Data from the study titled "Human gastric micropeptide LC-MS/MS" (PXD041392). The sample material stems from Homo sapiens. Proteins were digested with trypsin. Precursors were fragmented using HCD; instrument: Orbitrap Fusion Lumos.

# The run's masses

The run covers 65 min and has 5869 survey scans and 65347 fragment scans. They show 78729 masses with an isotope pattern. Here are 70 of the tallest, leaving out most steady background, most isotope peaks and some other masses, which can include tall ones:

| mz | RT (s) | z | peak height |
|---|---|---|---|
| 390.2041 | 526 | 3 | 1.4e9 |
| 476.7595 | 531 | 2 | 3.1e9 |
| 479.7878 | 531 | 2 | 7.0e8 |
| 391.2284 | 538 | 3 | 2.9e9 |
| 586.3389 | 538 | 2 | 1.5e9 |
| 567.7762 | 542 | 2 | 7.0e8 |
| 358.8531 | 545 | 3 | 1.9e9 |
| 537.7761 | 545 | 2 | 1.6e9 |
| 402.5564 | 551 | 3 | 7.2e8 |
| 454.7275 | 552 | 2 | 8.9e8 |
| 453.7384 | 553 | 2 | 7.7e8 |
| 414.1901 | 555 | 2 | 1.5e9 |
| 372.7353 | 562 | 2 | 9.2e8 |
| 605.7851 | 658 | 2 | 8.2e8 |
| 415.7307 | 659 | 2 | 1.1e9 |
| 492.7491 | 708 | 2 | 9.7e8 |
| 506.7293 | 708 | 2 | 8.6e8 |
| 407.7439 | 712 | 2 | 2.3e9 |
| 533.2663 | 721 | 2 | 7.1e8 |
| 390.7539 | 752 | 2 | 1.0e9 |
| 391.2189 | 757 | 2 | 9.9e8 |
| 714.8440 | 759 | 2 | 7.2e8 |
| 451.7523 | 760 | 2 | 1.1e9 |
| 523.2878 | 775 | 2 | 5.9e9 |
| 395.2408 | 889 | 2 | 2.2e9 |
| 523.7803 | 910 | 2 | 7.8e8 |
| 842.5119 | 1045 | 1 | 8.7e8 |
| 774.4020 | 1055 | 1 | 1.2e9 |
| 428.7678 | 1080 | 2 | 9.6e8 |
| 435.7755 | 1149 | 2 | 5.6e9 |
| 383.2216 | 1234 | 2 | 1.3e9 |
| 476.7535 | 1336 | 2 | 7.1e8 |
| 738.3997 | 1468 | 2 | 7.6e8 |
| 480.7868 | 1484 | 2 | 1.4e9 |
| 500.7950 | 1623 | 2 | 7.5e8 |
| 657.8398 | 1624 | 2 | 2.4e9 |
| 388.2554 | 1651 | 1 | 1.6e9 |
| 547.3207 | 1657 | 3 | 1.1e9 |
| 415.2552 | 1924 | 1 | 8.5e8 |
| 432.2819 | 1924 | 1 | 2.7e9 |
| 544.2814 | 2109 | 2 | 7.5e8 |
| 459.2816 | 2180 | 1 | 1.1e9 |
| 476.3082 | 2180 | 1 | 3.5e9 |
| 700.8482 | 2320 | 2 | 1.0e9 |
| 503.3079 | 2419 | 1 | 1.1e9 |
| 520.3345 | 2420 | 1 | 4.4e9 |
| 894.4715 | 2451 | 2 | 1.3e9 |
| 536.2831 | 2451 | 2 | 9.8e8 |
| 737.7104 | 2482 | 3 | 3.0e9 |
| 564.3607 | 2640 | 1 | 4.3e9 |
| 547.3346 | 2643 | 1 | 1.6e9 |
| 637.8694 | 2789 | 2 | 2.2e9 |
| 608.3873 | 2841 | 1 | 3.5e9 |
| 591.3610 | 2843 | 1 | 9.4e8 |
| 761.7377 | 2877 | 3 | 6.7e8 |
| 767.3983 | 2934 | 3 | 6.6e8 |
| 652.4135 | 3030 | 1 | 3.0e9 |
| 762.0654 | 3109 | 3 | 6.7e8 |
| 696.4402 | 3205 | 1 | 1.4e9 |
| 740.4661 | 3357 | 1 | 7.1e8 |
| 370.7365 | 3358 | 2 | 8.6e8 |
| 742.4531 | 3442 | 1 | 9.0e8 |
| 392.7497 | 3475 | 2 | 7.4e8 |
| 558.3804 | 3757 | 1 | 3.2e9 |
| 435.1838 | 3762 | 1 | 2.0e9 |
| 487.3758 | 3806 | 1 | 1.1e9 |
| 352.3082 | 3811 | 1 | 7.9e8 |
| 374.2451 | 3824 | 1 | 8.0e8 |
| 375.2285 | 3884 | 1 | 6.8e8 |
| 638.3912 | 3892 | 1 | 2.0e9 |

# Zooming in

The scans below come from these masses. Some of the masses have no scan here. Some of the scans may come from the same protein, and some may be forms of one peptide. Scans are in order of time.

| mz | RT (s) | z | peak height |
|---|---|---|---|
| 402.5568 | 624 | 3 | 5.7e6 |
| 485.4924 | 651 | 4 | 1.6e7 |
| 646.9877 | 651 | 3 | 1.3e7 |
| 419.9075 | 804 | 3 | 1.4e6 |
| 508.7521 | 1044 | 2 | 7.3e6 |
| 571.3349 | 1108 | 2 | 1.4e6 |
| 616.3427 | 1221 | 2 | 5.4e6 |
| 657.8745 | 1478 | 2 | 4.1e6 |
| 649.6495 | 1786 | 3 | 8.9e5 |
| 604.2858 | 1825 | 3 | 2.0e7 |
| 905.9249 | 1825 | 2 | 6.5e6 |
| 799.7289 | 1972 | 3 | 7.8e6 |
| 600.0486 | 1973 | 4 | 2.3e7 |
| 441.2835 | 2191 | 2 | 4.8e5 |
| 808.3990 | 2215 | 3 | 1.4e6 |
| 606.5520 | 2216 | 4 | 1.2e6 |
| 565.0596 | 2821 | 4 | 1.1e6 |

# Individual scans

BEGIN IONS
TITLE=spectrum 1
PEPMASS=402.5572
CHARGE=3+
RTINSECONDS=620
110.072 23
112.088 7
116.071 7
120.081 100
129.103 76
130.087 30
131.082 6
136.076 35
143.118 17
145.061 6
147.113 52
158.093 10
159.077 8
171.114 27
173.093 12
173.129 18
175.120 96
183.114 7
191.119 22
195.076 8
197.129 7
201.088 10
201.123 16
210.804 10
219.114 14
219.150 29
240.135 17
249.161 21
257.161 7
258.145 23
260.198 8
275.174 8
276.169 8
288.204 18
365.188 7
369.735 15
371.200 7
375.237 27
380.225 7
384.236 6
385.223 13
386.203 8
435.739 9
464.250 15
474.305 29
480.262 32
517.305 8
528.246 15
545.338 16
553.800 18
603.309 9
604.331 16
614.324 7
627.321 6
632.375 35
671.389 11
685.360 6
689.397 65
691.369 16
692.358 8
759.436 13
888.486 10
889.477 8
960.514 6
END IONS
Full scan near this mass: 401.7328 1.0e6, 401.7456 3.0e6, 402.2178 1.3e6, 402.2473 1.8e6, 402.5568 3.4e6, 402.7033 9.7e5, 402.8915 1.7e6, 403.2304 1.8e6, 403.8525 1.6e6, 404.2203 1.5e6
Rank 1: VFAENKEIQK, 0.99
Protein: Anterior gradient protein 2 homolog (AGR2, O95994)
Fragment annotation: 120.081 is imm F; 129.103 is y1-H2O; 130.087 is y1-NH3; 147.113 is y1; 219.150 is a2; 257.161 is y2-H2O; 258.145 is y2-NH3; 275.174 is y2; 380.225 is y6 2+; 435.739 is y7-H2O 2+; 480.262 is y8 2+; 517.305 is y4; 553.800 is y9 2+; 759.436 is y6; 888.486 is y7
Apparently also in the isolation window: LGSAVVTR/2 at m/z 401.75, with 171.114 is b2; 175.120 is y1; 276.169 is y2; 375.237 is y3; 474.305 is y4; 632.375 is y6; 689.397 is y7

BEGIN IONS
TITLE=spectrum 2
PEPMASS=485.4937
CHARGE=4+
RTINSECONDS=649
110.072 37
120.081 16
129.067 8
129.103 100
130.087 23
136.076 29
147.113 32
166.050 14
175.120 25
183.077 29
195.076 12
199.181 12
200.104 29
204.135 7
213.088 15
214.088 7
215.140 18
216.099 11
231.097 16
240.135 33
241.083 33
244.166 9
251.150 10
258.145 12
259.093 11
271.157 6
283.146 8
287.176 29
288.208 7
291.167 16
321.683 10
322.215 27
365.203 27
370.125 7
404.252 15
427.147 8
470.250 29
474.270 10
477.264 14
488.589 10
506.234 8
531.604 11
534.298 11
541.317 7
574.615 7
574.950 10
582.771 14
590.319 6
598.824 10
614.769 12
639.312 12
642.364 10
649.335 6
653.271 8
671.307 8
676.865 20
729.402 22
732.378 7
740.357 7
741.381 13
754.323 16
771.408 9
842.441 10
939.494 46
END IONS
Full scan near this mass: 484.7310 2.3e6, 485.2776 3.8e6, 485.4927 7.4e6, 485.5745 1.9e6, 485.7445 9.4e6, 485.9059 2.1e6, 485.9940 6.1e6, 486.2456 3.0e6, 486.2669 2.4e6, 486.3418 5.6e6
Rank 1: AQEEEGVEKPAETHLSGK, 0.99
Protein: DDRGK domain-containing protein 1 (DDRGK1, Q96HY6)
Fragment annotation: 110.072 is imm H; 129.103 is y1-H2O; 130.087 is y1-NH3; 147.113 is y1; 183.077 is b2-NH3; 200.104 is b2; 204.135 is y2; 240.135 is internal LSG-H2O; 258.145 is internal LSG; 271.157 is y5 2+; 291.167 is y3; 321.683 is y6 2+; 404.252 is y4; 470.250 is y9 2+; 534.298 is y10 2+; 541.317 is y5; 598.824 is y11 2+; 642.364 is y6; 649.335 is internal PAETHL; 676.865 is y13 2+; 732.378 is y14-H2O 2+; 741.381 is y14 2+; 771.408 is y7; 842.441 is y8; 939.494 is y9

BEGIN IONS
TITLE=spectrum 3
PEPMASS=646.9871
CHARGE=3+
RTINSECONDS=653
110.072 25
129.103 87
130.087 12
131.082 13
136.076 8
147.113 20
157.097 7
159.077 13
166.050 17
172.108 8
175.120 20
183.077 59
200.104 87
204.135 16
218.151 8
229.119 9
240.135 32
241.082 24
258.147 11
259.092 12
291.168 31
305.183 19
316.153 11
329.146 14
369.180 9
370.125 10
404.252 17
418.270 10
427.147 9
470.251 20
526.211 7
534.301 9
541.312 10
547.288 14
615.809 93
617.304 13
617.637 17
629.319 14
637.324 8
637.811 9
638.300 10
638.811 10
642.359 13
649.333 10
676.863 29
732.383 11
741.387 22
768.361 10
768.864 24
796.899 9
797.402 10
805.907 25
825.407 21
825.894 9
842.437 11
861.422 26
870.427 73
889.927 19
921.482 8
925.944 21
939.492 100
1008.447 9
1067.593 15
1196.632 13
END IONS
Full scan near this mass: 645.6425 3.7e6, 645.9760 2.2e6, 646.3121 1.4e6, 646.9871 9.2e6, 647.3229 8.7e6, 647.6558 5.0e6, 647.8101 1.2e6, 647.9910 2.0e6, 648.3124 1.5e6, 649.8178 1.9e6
Same neutral mass as scan 2, in a different charge state and at about the same time. The peaks in common include scan 2's y5, y6, y8, y9, y9 2+, y10 2+, y13 2+ and y14 2+.
Rank 1: AQEEEGVEKPAETHLSGK, 0.99
Protein: DDRGK domain-containing protein 1 (DDRGK1, Q96HY6)
Fragment annotation: 110.072 is imm H; 129.103 is y1-H2O; 130.087 is y1-NH3; 147.113 is y1; 157.097 is internal GV; 172.108 is a2; 183.077 is b2-NH3; 200.104 is b2; 204.135 is y2; 229.119 is internal VE; 240.135 is internal EK-H2O; 241.082 is internal EE-H2O; 258.147 is internal EK; 259.092 is internal EE; 291.168 is y3; 329.146 is b3; 404.252 is y4; 470.251 is y9 2+; 534.301 is y10 2+; 541.312 is y5; 642.359 is y6; 649.333 is internal PAETHL; 676.863 is y13 2+; 732.383 is y14-H2O 2+; 741.387 is y14 2+; 768.361 is b14 2+; 796.899 is y15-H2O 2+; 797.402 is y15-NH3 2+; 805.907 is y15 2+; 825.407 is y8-NH3; 842.437 is y8; 861.422 is y16-H2O 2+; 870.427 is y16 2+; 921.482 is y9-H2O; 925.944 is y17-NH3 2+; 939.492 is y9; 1067.593 is y10; 1196.632 is y11

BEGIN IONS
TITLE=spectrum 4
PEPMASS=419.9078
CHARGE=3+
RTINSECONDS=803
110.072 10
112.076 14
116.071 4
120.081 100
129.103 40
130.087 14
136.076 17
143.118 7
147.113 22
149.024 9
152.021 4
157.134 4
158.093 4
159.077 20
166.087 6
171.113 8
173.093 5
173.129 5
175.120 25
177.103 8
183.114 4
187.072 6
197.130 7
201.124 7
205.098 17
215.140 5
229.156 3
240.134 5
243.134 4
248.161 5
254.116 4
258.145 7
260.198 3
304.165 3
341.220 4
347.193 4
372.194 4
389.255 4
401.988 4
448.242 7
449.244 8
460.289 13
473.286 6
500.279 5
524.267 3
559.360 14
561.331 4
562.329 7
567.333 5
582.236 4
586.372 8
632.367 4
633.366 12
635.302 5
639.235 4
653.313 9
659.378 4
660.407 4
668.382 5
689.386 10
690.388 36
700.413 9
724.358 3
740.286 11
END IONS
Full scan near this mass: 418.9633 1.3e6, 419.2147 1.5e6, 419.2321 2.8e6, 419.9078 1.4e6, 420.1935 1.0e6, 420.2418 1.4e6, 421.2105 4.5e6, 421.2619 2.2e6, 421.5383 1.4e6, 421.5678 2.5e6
Rank 1: KEELVAEQALK, 0.35; alternatively KEELVAEQAIK, 0.35
Leucine and isoleucine cannot be told apart here.
Protein: eIF5-mimic protein 1 (BZW2, Q9Y6E2) (or a close relative), if the peptide is right
Fragment annotation for the leading candidate: 129.103 is y1-H2O; 130.087 is y1-NH3; 147.113 is y1; 240.134 is b2-H2O; 258.145 is b2; 260.198 is y2; 500.279 is b4; 659.378 is y6

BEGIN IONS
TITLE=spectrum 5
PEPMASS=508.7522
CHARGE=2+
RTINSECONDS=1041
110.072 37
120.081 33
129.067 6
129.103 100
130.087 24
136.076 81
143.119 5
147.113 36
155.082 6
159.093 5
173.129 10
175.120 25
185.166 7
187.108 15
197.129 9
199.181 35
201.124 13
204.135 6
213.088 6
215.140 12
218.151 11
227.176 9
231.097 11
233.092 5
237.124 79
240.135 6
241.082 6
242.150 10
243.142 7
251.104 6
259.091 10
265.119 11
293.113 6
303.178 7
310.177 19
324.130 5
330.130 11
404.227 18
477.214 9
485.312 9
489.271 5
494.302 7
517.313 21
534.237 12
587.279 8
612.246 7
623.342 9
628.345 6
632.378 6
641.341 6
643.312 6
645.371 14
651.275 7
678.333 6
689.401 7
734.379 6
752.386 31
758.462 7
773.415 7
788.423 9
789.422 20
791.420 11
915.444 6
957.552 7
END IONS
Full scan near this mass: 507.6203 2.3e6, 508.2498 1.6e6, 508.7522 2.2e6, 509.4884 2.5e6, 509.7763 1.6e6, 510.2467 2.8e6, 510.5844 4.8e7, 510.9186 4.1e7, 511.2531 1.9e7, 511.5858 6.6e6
Rank 1: TYEEALYK, 0.99
Protein: Anterior gradient protein 2 homolog (AGR2, O95994)
Fragment annotation: 129.103 is y1-H2O; 130.087 is y1-NH3; 136.076 is imm Y; 147.113 is y1; 237.124 is a2; 265.119 is b2; 310.177 is y2; 330.130 is internal EEA; 494.302 is y4; 623.342 is y5; 734.379 is y6-H2O; 752.386 is y6; 915.444 is y7

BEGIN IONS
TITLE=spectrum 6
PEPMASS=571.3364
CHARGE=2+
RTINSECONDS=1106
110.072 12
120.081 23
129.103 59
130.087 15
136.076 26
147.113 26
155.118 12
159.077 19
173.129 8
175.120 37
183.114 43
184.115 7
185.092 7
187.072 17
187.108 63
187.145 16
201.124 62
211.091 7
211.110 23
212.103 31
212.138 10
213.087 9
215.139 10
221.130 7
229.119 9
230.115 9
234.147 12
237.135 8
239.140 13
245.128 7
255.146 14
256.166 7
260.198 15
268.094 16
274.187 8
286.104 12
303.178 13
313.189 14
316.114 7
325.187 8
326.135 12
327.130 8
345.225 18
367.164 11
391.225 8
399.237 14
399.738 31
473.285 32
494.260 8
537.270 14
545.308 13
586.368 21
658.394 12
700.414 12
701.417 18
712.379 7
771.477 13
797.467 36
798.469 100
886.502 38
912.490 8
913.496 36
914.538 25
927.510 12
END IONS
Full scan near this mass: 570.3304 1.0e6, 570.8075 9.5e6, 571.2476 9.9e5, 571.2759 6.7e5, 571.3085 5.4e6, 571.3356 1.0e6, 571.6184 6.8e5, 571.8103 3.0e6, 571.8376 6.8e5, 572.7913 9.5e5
Rank 1: [Delta:H(2)C(2)]-TKDLIIEQR, 0.30
Protein: Vigilin (HDLBP, Q00341), if the peptide is right
Fragment annotation: 175.120 is y1; 239.140 is b2-NH3; 256.166 is b2; 303.178 is y2; 545.308 is y4; 658.394 is y5; 771.477 is y6; 886.502 is y7

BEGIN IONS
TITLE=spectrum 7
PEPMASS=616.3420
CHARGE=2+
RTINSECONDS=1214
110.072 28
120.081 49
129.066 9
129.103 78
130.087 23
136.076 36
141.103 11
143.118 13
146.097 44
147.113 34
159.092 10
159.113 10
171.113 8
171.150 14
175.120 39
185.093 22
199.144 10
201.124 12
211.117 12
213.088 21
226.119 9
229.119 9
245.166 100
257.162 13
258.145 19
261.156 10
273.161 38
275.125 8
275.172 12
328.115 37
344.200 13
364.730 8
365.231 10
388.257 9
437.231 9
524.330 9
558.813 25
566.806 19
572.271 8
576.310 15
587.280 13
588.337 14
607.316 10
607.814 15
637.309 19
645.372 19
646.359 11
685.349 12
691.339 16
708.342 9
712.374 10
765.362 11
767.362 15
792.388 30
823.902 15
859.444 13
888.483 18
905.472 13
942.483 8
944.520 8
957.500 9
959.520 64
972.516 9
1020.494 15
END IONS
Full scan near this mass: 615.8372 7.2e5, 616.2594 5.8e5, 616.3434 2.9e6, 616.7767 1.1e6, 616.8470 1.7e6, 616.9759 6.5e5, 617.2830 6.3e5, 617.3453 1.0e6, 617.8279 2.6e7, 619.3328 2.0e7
Rank 1: [Delta:H(2)C(2)]-VFAENKEIQK, 0.45
Protein: Anterior gradient protein 2 homolog (AGR2, O95994), if the peptide is right
Fragment annotation: 120.081 is imm F; 129.103 is y1-H2O; 130.087 is y1-NH3; 147.113 is y1; 245.166 is a2; 257.162 is y2-H2O; 258.145 is y2-NH3; 273.161 is b2; 275.172 is y2; 344.200 is b3; 388.257 is y3; 587.280 is b5; 888.483 is y7; 957.500 is b8; 959.520 is y8

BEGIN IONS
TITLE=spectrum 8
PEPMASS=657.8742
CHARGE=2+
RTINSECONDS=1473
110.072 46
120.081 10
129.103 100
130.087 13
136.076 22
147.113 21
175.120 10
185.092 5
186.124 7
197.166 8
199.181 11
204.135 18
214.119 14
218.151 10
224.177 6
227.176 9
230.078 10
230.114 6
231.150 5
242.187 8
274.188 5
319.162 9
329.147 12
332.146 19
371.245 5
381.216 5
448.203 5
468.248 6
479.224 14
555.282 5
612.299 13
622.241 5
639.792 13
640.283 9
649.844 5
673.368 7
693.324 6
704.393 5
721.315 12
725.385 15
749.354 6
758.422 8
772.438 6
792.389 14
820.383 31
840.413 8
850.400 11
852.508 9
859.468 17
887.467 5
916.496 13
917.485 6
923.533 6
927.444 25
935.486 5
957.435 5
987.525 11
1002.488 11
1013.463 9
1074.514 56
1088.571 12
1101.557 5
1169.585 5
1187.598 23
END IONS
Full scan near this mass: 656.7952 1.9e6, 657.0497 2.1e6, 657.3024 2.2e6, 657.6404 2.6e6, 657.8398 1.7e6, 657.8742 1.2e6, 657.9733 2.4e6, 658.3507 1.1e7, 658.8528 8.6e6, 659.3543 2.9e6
Rank 1: ILTQSVENVGVR, 0.90
Protein: Large ribosomal subunit protein bL9m (MRPL9, Q9BYD2)
Fragment annotation: 175.120 is y1; 199.181 is a2; 227.176 is b2; 274.188 is y2; 673.368 is y6; 772.438 is y7; 859.468 is y8; 987.525 is y9; 1088.571 is y10

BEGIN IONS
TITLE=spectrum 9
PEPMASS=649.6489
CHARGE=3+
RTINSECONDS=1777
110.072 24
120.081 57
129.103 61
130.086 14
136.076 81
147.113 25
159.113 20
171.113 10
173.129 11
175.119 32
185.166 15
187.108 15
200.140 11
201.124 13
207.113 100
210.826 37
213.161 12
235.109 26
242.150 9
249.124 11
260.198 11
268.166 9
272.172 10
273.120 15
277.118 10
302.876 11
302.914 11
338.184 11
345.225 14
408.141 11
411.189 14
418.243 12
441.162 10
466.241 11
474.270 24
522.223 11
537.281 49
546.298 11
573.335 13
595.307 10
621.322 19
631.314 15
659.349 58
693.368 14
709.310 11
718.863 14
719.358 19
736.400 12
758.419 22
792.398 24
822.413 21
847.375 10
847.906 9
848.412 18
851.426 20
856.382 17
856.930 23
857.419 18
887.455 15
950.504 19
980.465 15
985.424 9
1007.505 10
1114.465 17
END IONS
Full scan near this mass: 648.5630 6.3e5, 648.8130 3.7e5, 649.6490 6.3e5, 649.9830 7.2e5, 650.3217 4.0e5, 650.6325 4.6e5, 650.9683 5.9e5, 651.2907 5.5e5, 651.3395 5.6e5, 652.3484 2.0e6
Rank 1: SFEFTEQQKEFQATAR, 0.99
Protein: Medium-chain specific acyl-CoA dehydrogenase, mitochondrial (ACADM, P11310)
Fragment annotation: 120.081 is imm F; 175.119 is y1; 207.113 is a2; 235.109 is b2; 338.184 is y6-H2O 2+; 418.243 is y4; 546.298 is y5; 595.307 is y10-NH3 2+; 693.368 is y6; 718.863 is y12 2+; 719.358 is y12 2+ isotope; 792.398 is y13 2+; 822.413 is y7; 847.906 is y14-H2O 2+; 848.412 is y14-NH3 2+; 950.504 is y8

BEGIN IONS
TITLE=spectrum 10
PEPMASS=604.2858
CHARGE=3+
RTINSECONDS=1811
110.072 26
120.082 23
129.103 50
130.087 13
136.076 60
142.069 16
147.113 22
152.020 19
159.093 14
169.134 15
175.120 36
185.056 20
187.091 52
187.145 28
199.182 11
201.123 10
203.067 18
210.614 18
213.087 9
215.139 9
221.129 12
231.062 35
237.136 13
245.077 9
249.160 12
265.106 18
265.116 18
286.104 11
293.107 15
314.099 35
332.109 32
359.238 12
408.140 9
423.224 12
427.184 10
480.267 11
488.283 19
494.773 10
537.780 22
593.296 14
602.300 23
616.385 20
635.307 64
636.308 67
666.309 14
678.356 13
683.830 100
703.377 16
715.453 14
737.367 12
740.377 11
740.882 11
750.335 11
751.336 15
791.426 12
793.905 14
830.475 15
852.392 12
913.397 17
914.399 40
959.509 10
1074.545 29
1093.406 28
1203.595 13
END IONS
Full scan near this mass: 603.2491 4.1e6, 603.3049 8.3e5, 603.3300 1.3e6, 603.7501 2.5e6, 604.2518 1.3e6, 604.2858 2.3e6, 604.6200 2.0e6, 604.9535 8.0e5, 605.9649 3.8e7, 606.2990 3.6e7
Rank 1: DDTIYEDEDVKEAIR, 0.99
Protein: Cytochrome b-c1 complex subunit 7 (UQCRB, P14927)
Fragment annotation: 136.076 is imm Y; 175.120 is y1; 203.067 is a2; 231.062 is b2; 314.099 is b3-H2O; 332.109 is b3; 359.238 is y3; 408.140 is internal YED; 427.184 is b4-H2O; 480.267 is y8 2+; 488.283 is y4; 537.780 is y9 2+; 593.296 is y10-H2O 2+; 602.300 is y10 2+; 616.385 is y5; 683.830 is y11 2+; 715.453 is y6; 740.377 is y12 2+; 740.882 is y12 2+ isotope; 830.475 is y7; 959.509 is y8; 1074.545 is y9; 1203.595 is y10

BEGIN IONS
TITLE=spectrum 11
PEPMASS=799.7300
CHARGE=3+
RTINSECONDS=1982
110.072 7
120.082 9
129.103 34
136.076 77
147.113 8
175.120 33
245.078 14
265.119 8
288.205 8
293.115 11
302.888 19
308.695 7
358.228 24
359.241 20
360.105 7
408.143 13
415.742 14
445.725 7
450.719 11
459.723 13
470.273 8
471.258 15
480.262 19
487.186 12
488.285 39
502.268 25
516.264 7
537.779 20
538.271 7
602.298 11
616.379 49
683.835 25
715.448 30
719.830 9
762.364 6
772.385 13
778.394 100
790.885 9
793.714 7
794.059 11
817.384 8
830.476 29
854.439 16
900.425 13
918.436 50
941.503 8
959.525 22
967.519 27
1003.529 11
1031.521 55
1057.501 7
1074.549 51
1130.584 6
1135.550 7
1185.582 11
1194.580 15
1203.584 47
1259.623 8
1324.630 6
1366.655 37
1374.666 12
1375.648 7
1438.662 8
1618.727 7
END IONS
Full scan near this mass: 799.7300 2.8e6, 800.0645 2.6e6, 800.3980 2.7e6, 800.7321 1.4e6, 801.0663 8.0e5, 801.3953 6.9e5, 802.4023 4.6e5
Compared with scan 10, this peptide measures about 586.33 Da heavier. Recurring here: scan 10's y7, y8, y8 2+, y9, y9 2+, y10, y10 2+ and y11 2+. Moved by the same mass: scan 10's b2 to 817.384 (b7 here), b3 to 918.436 (b8 here).
Rank 1: LGLM[Oxidation]RDDTIYEDEDVKEAIR, 0.99
Protein: Cytochrome b-c1 complex subunit 7 (UQCRB, P14927)
Fragment annotation: 136.076 is imm Y; 175.120 is y1; 245.078 is internal ED; 265.119 is internal YE-CO; 288.205 is y2; 293.115 is internal YE; 308.695 is y5 2+; 358.228 is y6 2+; 359.241 is y3; 360.105 is internal DED; 408.143 is internal YED; 415.742 is y7 2+; 450.719 is b8-H2O 2+; 459.723 is b8 2+; 470.273 is y4-H2O; 471.258 is y4-NH3; 480.262 is y8 2+; 488.285 is y4; 516.264 is b9 2+; 537.779 is y9 2+; 602.298 is y10 2+; 616.379 is y5; 683.835 is y11 2+; 715.448 is y6; 719.830 is b12 2+; 778.394 is parent-CH4SO 3+; 790.885 is y13 2+; 793.714 is parent-H2O 3+; 794.059 is parent-NH3 3+; 817.384 is b7; 830.476 is y7; 854.439 is b8-CH4SO; 900.425 is b8-H2O; 918.436 is b8; 941.503 is y8-H2O; 959.525 is y8; 967.519 is b9-CH4SO; 1003.529 is a9; 1031.521 is b9; 1057.501 is y17 2+; 1074.549 is y9; 1130.584 is b10-CH4SO; 1185.582 is y10-H2O; 1194.580 is b10; 1203.584 is y10; 1259.623 is b11-CH4SO; 1366.655 is y11; 1374.666 is b12-CH4SO; 1438.662 is b12; 1618.727 is b14-CH4SO

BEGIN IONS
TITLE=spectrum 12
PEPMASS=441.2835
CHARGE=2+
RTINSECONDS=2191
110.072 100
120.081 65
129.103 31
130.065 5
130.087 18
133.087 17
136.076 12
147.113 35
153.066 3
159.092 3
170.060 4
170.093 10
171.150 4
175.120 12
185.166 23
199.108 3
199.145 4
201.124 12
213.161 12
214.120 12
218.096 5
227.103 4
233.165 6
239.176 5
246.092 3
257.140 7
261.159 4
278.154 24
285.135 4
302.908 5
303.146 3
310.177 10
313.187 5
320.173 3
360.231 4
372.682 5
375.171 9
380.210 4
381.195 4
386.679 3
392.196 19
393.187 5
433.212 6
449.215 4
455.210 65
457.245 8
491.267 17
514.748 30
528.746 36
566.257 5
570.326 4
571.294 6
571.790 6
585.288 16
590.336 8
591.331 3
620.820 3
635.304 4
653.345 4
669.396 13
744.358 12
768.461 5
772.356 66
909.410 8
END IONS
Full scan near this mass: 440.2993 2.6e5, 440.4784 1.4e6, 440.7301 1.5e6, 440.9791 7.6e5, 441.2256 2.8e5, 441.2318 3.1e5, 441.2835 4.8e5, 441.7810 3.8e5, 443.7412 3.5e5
Rank 1: IVVLFYK, 0.90
Protein: eIF5-mimic protein 1 (BZW2, Q9Y6E2) (or a close relative)
Fragment annotation: 120.081 is imm F; 129.103 is y1-H2O; 130.087 is y1-NH3; 136.076 is imm Y; 147.113 is y1; 185.166 is a2; 213.161 is b2; 310.177 is y2; 360.231 is internal VLF; 457.245 is y3; 570.326 is y4; 669.396 is y5; 768.461 is y6

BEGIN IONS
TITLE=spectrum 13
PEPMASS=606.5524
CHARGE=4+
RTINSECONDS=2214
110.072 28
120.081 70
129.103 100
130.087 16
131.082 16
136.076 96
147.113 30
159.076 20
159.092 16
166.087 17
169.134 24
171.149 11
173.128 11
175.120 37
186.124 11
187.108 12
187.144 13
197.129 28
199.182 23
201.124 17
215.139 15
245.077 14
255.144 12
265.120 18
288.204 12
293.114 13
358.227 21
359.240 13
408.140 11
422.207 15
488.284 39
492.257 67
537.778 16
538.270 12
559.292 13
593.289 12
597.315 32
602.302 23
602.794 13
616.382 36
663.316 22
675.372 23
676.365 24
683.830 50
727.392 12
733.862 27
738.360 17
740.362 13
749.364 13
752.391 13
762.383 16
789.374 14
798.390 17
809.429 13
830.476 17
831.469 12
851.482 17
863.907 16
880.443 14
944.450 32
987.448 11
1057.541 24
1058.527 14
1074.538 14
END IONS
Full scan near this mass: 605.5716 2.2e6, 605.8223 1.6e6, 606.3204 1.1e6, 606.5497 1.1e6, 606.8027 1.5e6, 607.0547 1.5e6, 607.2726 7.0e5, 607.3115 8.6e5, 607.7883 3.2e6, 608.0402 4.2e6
Relative to scan 11, this peptide measures about 26.01 Da heavier. Recurring here: that scan's y4, y5, y6 2+, y7, y9, y9 2+, y10 2+ and y11 2+. Shifted by that mass: scan 11's b8 to 944.450, b9 to 1057.541.
Rank 1: [Delta:H(2)C(2)]-LGLM[Oxidation]RDDTIYEDEDVKEAIR, 0.85
Protein: Cytochrome b-c1 complex subunit 7 (UQCRB, P14927)
Fragment annotation: 136.076 is imm Y; 169.134 is a2; 175.120 is y1; 197.129 is b2; 288.204 is y2; 358.227 is y6 2+; 359.240 is y3; 408.140 is internal YED; 422.207 is b7 2+; 488.284 is y4; 537.778 is y9 2+; 593.289 is y10-H2O 2+; 602.302 is y10 2+; 616.382 is y5; 683.830 is y11 2+; 740.362 is y12 2+; 830.476 is y7; 944.450 is b8; 1057.541 is b9; 1074.538 is y9

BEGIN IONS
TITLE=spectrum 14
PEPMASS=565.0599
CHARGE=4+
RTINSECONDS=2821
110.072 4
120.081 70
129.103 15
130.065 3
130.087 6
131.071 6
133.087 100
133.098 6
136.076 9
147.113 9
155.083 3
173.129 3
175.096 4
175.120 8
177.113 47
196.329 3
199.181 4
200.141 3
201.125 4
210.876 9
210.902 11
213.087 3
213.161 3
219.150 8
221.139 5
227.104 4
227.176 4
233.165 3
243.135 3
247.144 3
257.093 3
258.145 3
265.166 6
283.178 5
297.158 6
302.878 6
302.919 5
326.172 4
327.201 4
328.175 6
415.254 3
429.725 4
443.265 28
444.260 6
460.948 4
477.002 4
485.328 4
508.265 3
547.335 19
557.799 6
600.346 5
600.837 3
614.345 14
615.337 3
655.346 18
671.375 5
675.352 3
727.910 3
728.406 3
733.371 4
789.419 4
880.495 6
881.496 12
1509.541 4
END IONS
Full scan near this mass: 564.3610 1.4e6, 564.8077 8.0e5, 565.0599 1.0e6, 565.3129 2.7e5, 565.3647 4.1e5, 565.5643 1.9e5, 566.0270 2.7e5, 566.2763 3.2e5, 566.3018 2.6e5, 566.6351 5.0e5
Rank 1: EIRDKFPEVIINFPDPAQK as its M+1 isotope, 0.98
Protein: Vigilin (HDLBP, Q00341)
Fragment annotation: 120.081 is imm F; 129.103 is y1-H2O; 130.087 is y1-NH3; 147.113 is y1; 243.135 is b2; 258.145 is y2-NH3; 297.158 is internal PAQ; 326.172 is internal PEV; 328.175 is y6 2+; 443.265 is y4; 508.265 is b8 2+; 557.799 is b9 2+; 614.345 is b10 2+; 655.346 is y6; 727.910 is b12 2+; 728.406 is b12 2+ isotope; 789.419 is b6

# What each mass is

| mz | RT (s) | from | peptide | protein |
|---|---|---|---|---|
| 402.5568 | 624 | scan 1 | VFAENKEIQK | AGR2 |
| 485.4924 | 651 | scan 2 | AQEEEGVEKPAETHLSGK | DDRGK1 |
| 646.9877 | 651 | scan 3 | AQEEEGVEKPAETHLSGK | DDRGK1 |
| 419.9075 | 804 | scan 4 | KEELVAEQALK (only a guess) | BZW2 (or a close relative), if the peptide is right |
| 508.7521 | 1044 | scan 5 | TYEEALYK | AGR2 |
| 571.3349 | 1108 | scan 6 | [Delta:H(2)C(2)]-TKDLIIEQR (only a guess) | HDLBP, if the peptide is right |
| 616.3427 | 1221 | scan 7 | [Delta:H(2)C(2)]-VFAENKEIQK (only a guess) | AGR2, if the peptide is right |
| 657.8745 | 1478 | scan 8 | ILTQSVENVGVR | MRPL9 |
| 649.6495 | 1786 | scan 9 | SFEFTEQQKEFQATAR | ACADM |
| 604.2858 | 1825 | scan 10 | DDTIYEDEDVKEAIR | UQCRB |
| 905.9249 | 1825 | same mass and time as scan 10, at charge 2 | DDTIYEDEDVKEAIR | UQCRB |
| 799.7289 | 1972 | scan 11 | LGLM[Oxidation]RDDTIYEDEDVKEAIR | UQCRB |
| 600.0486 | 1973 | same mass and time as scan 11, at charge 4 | LGLM[Oxidation]RDDTIYEDEDVKEAIR | UQCRB |
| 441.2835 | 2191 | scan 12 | IVVLFYK | BZW2 (or a close relative) |
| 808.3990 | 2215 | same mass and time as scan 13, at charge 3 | [Delta:H(2)C(2)]-LGLM[Oxidation]RDDTIYEDEDVKEAIR | UQCRB |
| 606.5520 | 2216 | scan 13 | [Delta:H(2)C(2)]-LGLM[Oxidation]RDDTIYEDEDVKEAIR | UQCRB |
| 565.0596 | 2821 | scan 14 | EIRDKFPEVIINFPDPAQK as its M+1 isotope | HDLBP |

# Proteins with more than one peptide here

- Scans 1 and 5: 2 peptides of Anterior gradient protein 2 homolog (AGR2, O95994). These scans cover residues 57-64 and 90-99 of its 175 residues. Scan 7 may belong here too.
- Scans 10, 11 and 13: 2 peptides of Cytochrome b-c1 complex subunit 7 (UQCRB, P14927). These scans cover residues 30-49 of its 111 residues.